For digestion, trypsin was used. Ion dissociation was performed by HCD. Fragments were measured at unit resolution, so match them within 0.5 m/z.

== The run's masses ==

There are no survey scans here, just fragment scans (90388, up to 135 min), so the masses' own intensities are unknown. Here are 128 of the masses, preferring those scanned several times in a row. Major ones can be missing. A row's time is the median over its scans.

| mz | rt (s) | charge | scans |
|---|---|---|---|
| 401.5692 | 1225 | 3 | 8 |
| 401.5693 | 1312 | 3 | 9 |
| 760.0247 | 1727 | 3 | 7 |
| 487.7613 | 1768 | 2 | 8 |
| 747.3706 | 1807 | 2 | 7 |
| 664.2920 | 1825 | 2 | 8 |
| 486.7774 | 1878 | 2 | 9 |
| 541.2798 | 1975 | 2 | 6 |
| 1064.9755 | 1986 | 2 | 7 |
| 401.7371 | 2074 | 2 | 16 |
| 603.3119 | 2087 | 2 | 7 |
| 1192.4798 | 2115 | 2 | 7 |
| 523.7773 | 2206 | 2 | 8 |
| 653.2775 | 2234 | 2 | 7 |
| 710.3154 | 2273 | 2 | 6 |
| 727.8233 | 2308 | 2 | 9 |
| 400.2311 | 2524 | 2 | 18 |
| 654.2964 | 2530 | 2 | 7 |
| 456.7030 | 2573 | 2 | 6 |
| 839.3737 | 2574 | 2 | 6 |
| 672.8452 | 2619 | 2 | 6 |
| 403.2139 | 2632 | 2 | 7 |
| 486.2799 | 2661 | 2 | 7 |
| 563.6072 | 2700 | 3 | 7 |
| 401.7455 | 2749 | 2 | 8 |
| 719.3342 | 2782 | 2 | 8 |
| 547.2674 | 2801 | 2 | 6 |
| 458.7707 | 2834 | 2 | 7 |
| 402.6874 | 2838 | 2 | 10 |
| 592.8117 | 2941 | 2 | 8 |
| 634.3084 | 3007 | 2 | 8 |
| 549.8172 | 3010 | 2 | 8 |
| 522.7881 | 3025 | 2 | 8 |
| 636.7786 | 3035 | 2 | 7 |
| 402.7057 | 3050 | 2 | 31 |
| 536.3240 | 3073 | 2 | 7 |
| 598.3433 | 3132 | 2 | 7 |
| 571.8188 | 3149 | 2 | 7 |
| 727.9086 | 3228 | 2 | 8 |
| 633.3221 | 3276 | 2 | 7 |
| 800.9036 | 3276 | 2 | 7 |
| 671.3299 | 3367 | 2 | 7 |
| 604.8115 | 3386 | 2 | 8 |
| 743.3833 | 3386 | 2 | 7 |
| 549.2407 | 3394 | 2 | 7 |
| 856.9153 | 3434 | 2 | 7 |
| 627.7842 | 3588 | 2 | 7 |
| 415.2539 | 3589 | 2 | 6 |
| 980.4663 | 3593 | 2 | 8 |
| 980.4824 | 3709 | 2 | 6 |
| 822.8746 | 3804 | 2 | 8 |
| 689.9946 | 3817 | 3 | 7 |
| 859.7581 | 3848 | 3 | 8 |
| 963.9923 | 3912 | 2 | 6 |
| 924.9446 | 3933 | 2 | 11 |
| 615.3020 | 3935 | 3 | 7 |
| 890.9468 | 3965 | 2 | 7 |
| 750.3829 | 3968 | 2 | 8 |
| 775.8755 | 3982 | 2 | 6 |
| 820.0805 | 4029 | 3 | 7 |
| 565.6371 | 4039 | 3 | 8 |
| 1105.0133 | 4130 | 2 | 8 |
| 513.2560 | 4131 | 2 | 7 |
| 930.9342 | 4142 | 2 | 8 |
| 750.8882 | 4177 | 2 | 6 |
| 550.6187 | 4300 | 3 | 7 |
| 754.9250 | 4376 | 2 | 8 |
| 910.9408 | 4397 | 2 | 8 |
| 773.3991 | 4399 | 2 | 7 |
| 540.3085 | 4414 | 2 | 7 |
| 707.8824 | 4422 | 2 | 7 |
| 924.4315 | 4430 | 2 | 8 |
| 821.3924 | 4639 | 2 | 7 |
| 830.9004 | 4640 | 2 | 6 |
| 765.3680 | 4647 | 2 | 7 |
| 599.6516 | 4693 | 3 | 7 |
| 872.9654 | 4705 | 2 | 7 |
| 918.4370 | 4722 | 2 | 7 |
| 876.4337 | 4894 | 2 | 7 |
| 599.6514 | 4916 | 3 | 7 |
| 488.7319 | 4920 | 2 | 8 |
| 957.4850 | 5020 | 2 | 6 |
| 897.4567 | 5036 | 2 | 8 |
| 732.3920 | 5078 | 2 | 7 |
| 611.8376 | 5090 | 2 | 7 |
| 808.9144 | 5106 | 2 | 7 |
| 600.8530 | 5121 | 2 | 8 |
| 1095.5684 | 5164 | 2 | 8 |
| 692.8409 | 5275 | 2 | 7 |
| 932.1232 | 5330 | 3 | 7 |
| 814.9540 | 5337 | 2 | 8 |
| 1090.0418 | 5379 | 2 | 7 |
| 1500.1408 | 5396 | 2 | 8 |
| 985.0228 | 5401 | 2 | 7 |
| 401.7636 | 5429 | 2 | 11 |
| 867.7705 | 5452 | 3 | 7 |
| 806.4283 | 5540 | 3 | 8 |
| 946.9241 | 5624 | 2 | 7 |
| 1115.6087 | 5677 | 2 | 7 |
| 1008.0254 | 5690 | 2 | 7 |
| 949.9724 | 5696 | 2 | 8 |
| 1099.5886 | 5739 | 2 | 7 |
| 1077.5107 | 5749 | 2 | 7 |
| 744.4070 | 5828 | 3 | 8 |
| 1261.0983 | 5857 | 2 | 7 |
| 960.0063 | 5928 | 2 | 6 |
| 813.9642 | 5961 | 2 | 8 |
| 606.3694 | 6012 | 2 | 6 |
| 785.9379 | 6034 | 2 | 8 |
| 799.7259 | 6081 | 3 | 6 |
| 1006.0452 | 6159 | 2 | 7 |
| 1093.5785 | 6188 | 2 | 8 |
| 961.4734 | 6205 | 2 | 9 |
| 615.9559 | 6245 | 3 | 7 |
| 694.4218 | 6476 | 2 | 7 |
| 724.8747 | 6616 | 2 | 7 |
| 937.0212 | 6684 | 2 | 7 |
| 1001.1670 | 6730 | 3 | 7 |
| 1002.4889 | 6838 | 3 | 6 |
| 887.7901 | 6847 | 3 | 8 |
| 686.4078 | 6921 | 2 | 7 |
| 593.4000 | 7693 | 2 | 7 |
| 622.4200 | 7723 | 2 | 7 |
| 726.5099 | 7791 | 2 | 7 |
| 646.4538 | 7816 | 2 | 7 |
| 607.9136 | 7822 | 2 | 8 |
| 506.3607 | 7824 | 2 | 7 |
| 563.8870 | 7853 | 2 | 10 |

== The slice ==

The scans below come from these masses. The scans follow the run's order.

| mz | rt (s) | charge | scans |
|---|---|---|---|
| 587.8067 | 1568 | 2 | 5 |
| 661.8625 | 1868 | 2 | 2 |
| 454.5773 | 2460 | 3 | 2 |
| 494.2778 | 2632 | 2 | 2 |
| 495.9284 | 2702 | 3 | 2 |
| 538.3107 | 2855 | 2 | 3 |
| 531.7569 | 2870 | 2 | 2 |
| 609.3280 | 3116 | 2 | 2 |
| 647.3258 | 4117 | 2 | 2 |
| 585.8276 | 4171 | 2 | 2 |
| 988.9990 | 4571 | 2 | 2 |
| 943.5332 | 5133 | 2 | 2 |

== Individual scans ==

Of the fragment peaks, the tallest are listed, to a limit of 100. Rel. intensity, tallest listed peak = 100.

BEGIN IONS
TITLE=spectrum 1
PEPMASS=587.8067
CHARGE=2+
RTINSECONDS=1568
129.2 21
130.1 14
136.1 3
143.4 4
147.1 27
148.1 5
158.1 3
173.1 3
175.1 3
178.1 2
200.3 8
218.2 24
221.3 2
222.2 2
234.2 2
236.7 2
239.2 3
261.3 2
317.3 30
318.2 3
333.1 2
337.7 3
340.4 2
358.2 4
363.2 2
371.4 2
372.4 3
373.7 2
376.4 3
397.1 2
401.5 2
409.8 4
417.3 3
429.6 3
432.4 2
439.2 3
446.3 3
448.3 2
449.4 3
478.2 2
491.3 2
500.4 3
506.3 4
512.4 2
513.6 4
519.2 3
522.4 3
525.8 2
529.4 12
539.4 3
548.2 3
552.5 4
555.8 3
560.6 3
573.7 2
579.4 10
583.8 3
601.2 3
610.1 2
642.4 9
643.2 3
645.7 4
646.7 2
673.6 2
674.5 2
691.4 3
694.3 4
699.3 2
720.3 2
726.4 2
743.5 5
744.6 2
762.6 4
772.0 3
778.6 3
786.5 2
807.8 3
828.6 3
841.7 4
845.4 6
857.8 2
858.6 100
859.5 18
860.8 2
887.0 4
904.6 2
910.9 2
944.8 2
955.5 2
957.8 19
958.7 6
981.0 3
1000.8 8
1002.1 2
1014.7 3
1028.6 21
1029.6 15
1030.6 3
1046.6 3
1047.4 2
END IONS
Possible peptides:
1. NREEITDVAK - near certain, 99%
Annotated peaks:
129.2	y1-H2O
147.1	y1
200.3	y2-H2O
218.2	y2
317.3	y3
432.4	y4
512.4	b4-NH3
529.4	b4
642.4	b5
743.5	b6
744.6	b6 isotope
858.6	b7
859.5	b7 isotope
904.6	y8
957.8	b8
958.7	b8 isotope
1028.6	b9
1029.6	b9 isotope

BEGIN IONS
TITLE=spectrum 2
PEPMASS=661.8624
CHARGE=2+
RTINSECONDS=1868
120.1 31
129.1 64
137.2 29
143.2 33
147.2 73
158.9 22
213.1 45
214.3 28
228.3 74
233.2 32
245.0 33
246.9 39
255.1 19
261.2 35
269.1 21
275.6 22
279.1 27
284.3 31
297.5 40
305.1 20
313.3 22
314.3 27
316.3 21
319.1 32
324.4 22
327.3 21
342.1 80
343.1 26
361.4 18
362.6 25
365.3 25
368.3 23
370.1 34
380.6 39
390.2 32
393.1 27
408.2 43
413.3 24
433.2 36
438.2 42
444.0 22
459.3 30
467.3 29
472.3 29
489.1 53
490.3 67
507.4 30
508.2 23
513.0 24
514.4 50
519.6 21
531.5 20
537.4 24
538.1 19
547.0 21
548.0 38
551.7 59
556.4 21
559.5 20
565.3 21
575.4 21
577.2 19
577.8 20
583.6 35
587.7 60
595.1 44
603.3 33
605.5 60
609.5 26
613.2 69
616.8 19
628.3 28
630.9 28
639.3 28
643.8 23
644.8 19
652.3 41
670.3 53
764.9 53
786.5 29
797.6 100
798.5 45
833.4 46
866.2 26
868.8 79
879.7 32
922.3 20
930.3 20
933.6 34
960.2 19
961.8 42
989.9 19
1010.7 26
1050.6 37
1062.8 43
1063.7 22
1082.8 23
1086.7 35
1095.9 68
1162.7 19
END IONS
Possible peptides:
1. INNLAGHLQTNK - near certain, 99%
Annotated peaks:
147.2	y1
228.3	b2
261.2	y2
314.3	a3
324.4	b3-H2O
342.1	b3
362.6	y3
490.3	y4
583.6	b6
603.3	y5
605.5	y11^2
797.6	y7
798.5	y7 isotope
833.4	b8
868.8	y8
961.8	b9
1062.8	b10
1063.7	b10 isotope
1095.9	y10

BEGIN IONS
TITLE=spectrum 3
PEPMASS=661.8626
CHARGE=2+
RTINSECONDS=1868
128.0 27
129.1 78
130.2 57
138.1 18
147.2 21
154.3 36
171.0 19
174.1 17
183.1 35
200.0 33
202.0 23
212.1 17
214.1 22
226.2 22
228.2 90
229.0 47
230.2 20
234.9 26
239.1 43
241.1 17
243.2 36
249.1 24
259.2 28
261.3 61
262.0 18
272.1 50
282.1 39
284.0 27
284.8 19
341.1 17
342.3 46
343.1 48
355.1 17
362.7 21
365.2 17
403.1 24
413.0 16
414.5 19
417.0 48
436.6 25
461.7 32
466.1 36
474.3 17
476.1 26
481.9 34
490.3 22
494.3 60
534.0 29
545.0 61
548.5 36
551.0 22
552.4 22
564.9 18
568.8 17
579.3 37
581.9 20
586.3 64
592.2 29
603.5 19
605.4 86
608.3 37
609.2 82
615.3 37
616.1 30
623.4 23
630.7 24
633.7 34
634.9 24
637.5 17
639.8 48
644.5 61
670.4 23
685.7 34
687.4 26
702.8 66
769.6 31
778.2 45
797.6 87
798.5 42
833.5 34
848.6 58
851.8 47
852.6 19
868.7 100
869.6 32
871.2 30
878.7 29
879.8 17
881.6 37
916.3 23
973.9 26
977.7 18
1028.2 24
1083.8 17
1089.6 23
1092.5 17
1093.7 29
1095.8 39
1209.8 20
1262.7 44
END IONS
The same precursor as scan 2 and at about the same time. Recurring here: scan 2's y1, y2, y4, y5, y7, y8, y10 and y11^2.
Possible peptides:
1. INNLAGHLQTNK - near certain, 99%
Annotated peaks:
147.2	y1
228.2	b2
243.2	y2-H2O
261.3	y2
342.3	b3
490.3	y4
548.5	y10^2
603.5	y5
605.4	y11^2
797.6	y7
798.5	y7 isotope
833.5	b8
868.7	y8
869.6	y8 isotope
1095.8	y10
1209.8	y11

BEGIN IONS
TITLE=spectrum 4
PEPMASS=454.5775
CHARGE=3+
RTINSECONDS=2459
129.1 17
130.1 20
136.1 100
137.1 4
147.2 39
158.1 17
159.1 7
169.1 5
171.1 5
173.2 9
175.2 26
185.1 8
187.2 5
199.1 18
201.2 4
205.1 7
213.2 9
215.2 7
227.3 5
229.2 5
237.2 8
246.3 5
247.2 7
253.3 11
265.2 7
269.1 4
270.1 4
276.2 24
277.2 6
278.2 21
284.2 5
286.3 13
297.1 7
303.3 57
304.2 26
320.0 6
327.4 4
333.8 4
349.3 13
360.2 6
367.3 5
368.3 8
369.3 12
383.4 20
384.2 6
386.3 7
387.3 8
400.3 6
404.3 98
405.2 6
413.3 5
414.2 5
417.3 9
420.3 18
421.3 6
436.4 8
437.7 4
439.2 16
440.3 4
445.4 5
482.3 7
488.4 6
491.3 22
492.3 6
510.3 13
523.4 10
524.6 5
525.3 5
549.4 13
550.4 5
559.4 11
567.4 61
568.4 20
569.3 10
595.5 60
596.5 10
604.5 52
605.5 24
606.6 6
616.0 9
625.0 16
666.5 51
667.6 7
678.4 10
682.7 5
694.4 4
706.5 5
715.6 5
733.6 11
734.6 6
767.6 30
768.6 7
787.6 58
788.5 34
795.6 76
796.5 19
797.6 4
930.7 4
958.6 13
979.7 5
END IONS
Possible peptides:
1. LLRPDAEYTGAR - near certain, 99%
Annotated peaks:
136.1	Y immonium
175.2	y1
227.3	b2
246.3	y2
303.3	y3
333.8	b6^2
383.4	b3
386.3	y4-H2O
387.3	y4-NH3
404.3	y4
405.2	y4 isotope
549.4	y5-H2O
550.4	y5-H2O isotope
567.4	y5
595.5	b5
596.5	b5 isotope
616.0	y11-H2O^2
625.0	y11^2
666.5	b6
667.6	b6 isotope
678.4	y6-H2O
795.6	b7
796.5	b7 isotope
958.6	b8
979.7	y9

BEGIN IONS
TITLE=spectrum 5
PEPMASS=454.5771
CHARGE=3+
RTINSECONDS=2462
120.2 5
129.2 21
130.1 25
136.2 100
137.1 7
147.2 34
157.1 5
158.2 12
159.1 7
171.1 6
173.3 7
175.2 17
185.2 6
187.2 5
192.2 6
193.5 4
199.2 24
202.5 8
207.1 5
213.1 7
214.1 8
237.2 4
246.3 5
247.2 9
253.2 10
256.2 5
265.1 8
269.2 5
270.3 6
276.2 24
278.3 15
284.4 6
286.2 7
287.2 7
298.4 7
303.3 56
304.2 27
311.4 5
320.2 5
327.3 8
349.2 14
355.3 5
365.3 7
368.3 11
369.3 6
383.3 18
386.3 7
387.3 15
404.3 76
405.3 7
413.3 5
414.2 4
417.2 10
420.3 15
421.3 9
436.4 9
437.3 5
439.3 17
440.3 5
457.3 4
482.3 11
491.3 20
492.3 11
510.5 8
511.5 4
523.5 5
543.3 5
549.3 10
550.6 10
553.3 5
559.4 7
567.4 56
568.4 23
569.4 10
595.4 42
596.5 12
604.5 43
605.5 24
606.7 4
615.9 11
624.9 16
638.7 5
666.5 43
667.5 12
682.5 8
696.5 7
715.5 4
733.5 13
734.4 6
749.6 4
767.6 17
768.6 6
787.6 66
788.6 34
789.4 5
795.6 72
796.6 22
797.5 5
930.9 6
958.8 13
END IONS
Same precursor as scan 4 and at about the same time. Recurring here: scan 4's b6, b7, y1, y2, y3, y4, y5 and y11^2.
Possible peptides:
1. LLRPDAEYTGAR - near certain, 99%
Annotated peaks:
136.2	Y immonium
158.2	y1-NH3
175.2	y1
192.2	b3^2
199.2	a2
246.3	y2
286.2	y3-NH3
303.3	y3
383.3	b3
386.3	y4-H2O
387.3	y4-NH3
404.3	y4
405.3	y4 isotope
417.2	y11^3
567.4	y5
595.4	b5
596.5	b5 isotope
615.9	y11-H2O^2
624.9	y11^2
666.5	b6
667.5	b6 isotope
696.5	y6
795.6	b7
796.6	b7 isotope

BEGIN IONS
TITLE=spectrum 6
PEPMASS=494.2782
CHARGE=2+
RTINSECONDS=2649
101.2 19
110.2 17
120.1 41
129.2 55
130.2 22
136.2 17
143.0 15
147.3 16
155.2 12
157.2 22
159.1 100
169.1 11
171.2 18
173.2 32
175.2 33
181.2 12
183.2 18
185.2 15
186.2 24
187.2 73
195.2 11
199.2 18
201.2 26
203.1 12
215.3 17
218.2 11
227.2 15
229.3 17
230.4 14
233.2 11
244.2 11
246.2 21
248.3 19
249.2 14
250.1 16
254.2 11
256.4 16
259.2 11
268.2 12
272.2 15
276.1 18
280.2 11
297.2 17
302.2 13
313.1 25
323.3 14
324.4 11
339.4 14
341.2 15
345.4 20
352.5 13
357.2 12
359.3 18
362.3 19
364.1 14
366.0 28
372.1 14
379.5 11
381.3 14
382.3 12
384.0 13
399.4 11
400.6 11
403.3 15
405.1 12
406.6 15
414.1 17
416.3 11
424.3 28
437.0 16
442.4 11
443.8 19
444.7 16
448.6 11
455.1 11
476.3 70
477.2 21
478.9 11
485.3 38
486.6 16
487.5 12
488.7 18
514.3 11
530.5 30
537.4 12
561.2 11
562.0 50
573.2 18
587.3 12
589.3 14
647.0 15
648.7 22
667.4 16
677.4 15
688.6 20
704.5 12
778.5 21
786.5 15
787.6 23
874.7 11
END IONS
Possible peptides:
1. VTVDGEIVR - long shot, 35%
2. VSIDDVIAR - long shot, 25%
The evidence is split between these peptides.
Annotated peaks (first sequence):
157.2	y1-H2O
173.2	a2
175.2	y1
183.2	b2-H2O
201.2	b2
272.2	a3
485.3	precursor-H2O^2
688.6	y6
787.6	y7

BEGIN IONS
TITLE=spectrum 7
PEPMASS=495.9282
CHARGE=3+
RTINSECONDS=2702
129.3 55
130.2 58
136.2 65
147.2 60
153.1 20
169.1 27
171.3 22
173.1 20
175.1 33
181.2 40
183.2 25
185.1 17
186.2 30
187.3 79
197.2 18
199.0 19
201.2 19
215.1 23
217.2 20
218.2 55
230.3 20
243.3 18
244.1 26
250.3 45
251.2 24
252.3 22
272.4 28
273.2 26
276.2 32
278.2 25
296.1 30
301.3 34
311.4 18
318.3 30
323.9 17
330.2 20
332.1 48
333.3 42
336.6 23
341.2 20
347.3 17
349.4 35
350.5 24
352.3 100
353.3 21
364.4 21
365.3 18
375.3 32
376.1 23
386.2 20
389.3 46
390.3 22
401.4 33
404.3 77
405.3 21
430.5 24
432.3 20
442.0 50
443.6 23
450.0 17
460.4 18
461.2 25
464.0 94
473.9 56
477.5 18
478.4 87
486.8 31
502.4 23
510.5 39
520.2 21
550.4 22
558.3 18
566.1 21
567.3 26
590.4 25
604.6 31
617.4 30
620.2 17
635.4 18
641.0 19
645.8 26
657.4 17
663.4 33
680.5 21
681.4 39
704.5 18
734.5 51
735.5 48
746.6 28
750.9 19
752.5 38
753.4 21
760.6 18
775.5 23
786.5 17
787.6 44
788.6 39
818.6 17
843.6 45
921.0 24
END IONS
Possible peptides:
1. TLHPTLAANYADAK - near certain, 99%
Annotated peaks:
136.2	Y immonium
147.2	y1
187.3	a2
197.2	b2-H2O
201.2	y2-NH3
215.1	b2
218.2	y2
333.3	y3
352.3	b3
353.3	b3 isotope
386.2	y4-H2O
404.3	y4
405.3	y4 isotope
550.4	b5
567.3	y5
663.4	b6
681.4	y6
734.5	b7
752.5	y7
753.4	y7 isotope

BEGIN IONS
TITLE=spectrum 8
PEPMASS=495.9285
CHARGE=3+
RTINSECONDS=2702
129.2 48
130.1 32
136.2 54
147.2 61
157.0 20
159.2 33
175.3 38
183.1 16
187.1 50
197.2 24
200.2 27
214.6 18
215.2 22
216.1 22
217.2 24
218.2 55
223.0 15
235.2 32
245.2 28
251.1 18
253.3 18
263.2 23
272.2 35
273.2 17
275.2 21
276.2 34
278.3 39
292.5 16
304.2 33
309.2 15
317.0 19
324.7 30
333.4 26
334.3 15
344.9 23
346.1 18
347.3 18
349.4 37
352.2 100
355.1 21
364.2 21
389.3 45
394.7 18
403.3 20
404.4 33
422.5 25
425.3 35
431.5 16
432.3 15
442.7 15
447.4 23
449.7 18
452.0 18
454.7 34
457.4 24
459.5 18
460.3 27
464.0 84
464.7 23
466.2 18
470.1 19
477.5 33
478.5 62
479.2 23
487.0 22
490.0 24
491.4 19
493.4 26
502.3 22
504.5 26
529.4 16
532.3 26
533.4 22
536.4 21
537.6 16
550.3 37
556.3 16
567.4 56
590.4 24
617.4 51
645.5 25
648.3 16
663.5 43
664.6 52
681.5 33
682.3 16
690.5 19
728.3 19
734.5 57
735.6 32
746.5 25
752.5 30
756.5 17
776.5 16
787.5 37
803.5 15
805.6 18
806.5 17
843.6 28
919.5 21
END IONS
The same precursor as scan 7 and at about the same time. Shared peaks include that scan's b6, b7, y1, y2, y3, y4, y5 and y6.
Possible peptides:
1. TLHPTLAANYADAK - near certain, 99%
Annotated peaks:
129.2	y1-H2O
136.2	Y immonium
147.2	y1
187.1	a2
197.2	b2-H2O
200.2	y2-H2O
215.2	b2
218.2	y2
333.4	y3
352.2	b3
403.3	b8^2 or y8-H2O^2
404.4	y4
550.3	b5
567.4	y5
663.5	b6
681.5	y6
682.3	y6 isotope
734.5	b7
735.6	b7 isotope
805.6	b8
919.5	b9

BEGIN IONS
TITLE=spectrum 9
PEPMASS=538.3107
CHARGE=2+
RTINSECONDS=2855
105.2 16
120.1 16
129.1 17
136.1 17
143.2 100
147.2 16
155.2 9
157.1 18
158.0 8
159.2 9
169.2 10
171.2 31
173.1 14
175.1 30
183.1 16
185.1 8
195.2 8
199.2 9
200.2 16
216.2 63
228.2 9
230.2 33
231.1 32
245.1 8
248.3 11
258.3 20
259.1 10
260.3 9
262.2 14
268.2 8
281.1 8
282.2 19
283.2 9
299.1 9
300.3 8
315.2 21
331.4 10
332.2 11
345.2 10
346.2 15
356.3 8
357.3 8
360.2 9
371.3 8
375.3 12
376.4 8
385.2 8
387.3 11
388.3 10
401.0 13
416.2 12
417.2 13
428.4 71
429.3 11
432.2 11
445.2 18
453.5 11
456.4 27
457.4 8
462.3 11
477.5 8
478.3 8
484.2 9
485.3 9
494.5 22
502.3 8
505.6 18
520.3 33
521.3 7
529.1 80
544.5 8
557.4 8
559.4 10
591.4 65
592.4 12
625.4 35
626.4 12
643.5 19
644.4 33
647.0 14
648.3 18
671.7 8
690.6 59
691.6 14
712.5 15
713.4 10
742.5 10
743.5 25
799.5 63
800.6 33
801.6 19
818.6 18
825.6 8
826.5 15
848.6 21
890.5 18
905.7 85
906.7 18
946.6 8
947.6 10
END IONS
Possible peptides:
1. AVSQVYPALK - near certain, 99%
Annotated peaks:
136.1	Y immonium
143.2	a2
147.2	y1
171.2	b2
230.2	a3
258.3	b3
260.3	y2
331.4	y3
428.4	y4
429.3	y4 isotope
453.5	y8^2
529.1	precursor-H2O^2
591.4	y5
592.4	y5 isotope
648.3	b6
690.6	y6
691.6	y6 isotope
799.5	b8-NH3
800.6	b8-NH3 isotope
818.6	y7
905.7	y8
906.7	y8 isotope

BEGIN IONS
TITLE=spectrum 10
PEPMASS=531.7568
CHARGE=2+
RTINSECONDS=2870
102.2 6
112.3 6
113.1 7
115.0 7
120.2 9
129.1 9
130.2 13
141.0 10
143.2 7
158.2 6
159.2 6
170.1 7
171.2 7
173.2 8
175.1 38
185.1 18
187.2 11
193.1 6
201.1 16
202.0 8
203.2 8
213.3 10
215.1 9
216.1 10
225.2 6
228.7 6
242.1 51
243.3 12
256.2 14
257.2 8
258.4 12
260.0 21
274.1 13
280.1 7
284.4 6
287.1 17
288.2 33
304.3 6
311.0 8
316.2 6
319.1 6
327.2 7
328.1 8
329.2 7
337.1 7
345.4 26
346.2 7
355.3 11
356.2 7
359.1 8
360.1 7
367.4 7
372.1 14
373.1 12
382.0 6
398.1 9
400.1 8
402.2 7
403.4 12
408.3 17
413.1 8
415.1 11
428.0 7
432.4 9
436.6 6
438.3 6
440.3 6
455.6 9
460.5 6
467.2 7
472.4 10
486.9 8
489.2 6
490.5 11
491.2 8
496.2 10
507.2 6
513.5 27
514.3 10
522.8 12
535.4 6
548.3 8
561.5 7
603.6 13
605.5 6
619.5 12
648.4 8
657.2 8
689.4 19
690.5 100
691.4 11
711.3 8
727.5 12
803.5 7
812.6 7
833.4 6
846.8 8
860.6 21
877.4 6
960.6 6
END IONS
Possible peptides:
1. DSGLSAEDLR - near certain, 99%
Annotated peaks:
158.2	y1-NH3
175.1	y1 or a2
185.1	b2-H2O
203.2	b2
242.1	b3-H2O
260.0	b3
288.2	y2
355.3	b4-H2O
403.4	y3
522.8	precursor-H2O^2
603.6	y5
690.5	y6
691.4	y6 isotope
803.5	y7
860.6	y8

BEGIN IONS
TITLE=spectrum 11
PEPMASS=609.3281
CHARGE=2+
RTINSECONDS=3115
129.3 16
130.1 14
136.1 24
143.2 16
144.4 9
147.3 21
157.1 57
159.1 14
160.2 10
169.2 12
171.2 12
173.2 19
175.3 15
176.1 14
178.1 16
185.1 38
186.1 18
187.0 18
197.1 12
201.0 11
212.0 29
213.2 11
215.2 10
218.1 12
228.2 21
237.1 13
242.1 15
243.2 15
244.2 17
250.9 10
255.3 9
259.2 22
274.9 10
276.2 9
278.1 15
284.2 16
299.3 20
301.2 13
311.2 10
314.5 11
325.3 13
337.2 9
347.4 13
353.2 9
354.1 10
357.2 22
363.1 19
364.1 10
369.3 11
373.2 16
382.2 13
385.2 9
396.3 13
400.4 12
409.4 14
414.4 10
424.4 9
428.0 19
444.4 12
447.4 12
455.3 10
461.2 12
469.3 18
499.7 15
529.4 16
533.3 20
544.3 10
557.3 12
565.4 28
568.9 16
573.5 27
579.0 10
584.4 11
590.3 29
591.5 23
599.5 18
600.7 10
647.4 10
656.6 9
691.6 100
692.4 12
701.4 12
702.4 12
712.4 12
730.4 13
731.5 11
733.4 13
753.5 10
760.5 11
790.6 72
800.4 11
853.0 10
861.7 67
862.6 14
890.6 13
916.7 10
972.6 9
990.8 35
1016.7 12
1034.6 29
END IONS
Possible peptides:
1. GGIEAVTSQVTR - near certain, 99%
Annotated peaks:
157.1	y1-H2O
175.3	y1
228.2	b3
357.2	b4
400.4	a5
590.3	y5
691.6	y6
692.4	y6 isotope
790.6	y7
861.7	y8
862.6	y8 isotope
990.8	y9

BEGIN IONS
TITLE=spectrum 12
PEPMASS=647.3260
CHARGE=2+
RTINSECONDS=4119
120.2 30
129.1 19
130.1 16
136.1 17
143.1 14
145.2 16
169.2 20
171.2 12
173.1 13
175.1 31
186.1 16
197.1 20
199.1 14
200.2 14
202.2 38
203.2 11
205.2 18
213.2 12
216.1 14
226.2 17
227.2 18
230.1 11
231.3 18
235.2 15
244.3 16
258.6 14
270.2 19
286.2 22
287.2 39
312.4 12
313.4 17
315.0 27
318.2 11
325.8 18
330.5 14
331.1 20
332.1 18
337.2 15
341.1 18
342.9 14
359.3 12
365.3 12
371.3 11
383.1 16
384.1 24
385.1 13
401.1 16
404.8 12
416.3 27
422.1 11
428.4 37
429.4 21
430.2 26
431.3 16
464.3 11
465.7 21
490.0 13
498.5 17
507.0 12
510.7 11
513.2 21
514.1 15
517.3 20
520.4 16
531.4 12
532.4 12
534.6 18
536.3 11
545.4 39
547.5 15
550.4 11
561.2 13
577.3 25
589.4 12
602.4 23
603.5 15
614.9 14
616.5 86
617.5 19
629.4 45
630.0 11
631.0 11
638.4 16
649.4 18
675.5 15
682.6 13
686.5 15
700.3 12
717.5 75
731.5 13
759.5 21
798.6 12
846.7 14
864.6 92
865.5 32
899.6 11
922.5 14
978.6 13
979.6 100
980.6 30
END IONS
Possible peptides:
1. SGGLDFTAEQLR - near certain, 99%
Annotated peaks:
120.2	F immonium
145.2	b2
175.1	y1
202.2	b3
287.2	a4
416.3	y3
430.2	b5
545.4	y4
577.3	b6
616.5	y5
617.5	y5 isotope
638.4	precursor-H2O^2
717.5	y6
731.5	b8-H2O
864.6	y7
865.5	y7 isotope
979.6	y8
980.6	y8 isotope

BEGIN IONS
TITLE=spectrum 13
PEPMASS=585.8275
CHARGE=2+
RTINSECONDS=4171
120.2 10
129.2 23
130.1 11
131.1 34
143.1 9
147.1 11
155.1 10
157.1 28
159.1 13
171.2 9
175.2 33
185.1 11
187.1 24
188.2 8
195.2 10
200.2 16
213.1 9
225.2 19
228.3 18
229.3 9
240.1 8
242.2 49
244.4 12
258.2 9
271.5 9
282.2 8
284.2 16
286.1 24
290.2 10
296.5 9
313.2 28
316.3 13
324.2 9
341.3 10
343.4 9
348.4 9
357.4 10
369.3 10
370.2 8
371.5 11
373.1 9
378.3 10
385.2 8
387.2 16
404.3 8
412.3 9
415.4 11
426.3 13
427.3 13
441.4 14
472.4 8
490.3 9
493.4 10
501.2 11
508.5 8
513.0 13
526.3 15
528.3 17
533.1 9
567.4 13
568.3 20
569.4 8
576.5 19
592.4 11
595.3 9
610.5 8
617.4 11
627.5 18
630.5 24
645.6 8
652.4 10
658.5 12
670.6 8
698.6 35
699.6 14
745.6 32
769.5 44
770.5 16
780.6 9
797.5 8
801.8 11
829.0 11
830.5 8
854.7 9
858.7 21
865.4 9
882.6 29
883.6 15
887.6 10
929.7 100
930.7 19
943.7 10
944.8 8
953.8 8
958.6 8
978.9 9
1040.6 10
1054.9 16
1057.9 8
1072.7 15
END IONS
Possible peptides:
1. IQAIDLNLDR - near certain, 99%
Annotated peaks:
175.2	y1
225.2	b2-NH3
242.2	b2
290.2	y2
313.2	b3
385.2	y3-H2O
426.3	b4
630.5	y5
745.6	y6
858.7	y7
929.7	y8
930.7	y8 isotope

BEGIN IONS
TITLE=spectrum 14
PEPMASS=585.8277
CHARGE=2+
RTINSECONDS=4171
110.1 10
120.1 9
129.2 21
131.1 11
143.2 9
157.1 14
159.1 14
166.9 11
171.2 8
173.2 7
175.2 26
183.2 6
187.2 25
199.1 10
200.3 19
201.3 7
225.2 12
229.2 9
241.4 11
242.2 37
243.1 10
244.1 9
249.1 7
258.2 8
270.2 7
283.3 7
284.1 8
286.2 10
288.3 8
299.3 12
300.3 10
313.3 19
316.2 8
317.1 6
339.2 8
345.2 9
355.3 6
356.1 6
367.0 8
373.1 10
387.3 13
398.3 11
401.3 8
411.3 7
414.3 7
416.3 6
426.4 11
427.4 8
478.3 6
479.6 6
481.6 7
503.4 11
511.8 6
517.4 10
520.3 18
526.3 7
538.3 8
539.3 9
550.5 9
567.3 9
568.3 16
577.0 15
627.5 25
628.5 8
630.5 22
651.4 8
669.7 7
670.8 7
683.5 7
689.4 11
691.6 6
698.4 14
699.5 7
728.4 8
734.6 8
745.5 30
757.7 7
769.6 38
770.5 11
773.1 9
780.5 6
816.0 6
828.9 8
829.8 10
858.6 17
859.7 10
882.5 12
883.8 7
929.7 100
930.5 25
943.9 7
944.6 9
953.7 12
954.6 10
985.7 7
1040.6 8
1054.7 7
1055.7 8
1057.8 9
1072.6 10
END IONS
The same precursor as scan 13 and at about the same time. Recurring here: that scan's b2, b3, b4, y1, y5, y6, y7 and y8.
Possible peptides:
1. IQAIDLNLDR - near certain, 99%
Annotated peaks:
175.2	y1
225.2	b2-NH3
242.2	b2
313.3	b3
398.3	a4
426.4	b4
517.4	y4
577.0	precursor-H2O^2
630.5	y5
728.4	y6-NH3
745.5	y6
858.6	y7
859.7	y7 isotope
929.7	y8
930.5	y8 isotope
1040.6	y9-NH3
1057.8	y9

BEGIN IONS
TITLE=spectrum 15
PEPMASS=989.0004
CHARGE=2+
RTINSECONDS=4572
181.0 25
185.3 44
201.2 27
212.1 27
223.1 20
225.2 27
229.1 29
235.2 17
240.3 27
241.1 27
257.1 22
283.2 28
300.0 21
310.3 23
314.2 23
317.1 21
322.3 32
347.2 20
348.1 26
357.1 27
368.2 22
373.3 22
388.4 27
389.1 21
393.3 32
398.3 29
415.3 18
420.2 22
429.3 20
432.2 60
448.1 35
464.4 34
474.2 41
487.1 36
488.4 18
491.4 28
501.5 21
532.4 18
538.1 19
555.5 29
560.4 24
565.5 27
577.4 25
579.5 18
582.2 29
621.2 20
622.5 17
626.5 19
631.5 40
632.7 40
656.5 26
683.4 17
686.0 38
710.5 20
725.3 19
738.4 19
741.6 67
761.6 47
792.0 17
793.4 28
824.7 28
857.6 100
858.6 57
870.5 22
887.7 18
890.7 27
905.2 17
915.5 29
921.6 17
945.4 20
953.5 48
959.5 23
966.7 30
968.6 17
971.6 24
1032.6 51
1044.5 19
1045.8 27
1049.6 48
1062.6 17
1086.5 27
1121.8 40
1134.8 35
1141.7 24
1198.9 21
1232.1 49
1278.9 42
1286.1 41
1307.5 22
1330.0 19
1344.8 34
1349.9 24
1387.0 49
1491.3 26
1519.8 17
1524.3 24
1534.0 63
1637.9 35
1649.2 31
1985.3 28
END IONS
Possible peptides:
1. AGTVDFTSNLNPEATAQIK - near certain, 99%
Annotated peaks:
388.4	y3
560.4	y5
631.5	y6
761.6	b8-H2O
857.6	y8
858.6	y8 isotope
953.5	y18^2
971.6	y9
1198.9	y11
1387.0	y13
1534.0	y14

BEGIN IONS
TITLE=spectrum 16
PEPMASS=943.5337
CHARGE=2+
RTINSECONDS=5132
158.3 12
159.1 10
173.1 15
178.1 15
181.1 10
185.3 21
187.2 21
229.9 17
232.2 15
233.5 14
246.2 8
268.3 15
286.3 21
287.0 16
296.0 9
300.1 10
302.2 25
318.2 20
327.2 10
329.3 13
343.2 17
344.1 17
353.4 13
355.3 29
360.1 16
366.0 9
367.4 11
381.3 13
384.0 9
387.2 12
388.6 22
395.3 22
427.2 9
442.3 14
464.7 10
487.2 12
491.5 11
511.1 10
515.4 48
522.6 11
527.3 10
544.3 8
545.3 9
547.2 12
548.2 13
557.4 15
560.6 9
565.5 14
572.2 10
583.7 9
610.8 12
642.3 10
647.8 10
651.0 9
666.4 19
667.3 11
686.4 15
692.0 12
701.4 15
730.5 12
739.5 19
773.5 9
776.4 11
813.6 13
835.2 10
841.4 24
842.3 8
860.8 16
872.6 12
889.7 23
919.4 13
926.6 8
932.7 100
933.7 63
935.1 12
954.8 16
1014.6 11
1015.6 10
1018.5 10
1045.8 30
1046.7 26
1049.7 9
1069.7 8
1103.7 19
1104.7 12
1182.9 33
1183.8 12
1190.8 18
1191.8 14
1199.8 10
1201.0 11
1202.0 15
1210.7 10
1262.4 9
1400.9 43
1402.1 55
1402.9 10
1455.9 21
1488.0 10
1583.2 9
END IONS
Possible peptides:
1. IATISPLSGSSSNLGLQIK - near certain, 99%
Annotated peaks:
185.3	b2
268.3	b3-H2O
286.3	b3
565.5	b6-H2O
872.6	y8
1014.6	b11
1103.7	y11
1104.7	y11 isotope
1190.8	y12
1191.8	y12 isotope
1400.9	y14
1488.0	y15

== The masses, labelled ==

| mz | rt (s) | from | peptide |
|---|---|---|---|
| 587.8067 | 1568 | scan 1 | NREEITDVAK |
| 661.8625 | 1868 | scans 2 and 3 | INNLAGHLQTNK |
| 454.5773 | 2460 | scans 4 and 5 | LLRPDAEYTGAR |
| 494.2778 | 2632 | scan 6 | VTVDGEIVR (only a guess) |
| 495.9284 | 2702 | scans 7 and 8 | TLHPTLAANYADAK |
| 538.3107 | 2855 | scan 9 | AVSQVYPALK |
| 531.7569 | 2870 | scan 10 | DSGLSAEDLR |
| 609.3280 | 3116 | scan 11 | GGIEAVTSQVTR |
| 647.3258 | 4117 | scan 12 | SGGLDFTAEQLR |
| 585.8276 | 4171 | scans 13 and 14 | IQAIDLNLDR |
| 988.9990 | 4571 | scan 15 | AGTVDFTSNLNPEATAQIK |
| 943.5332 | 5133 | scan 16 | IATISPLSGSSSNLGLQIK |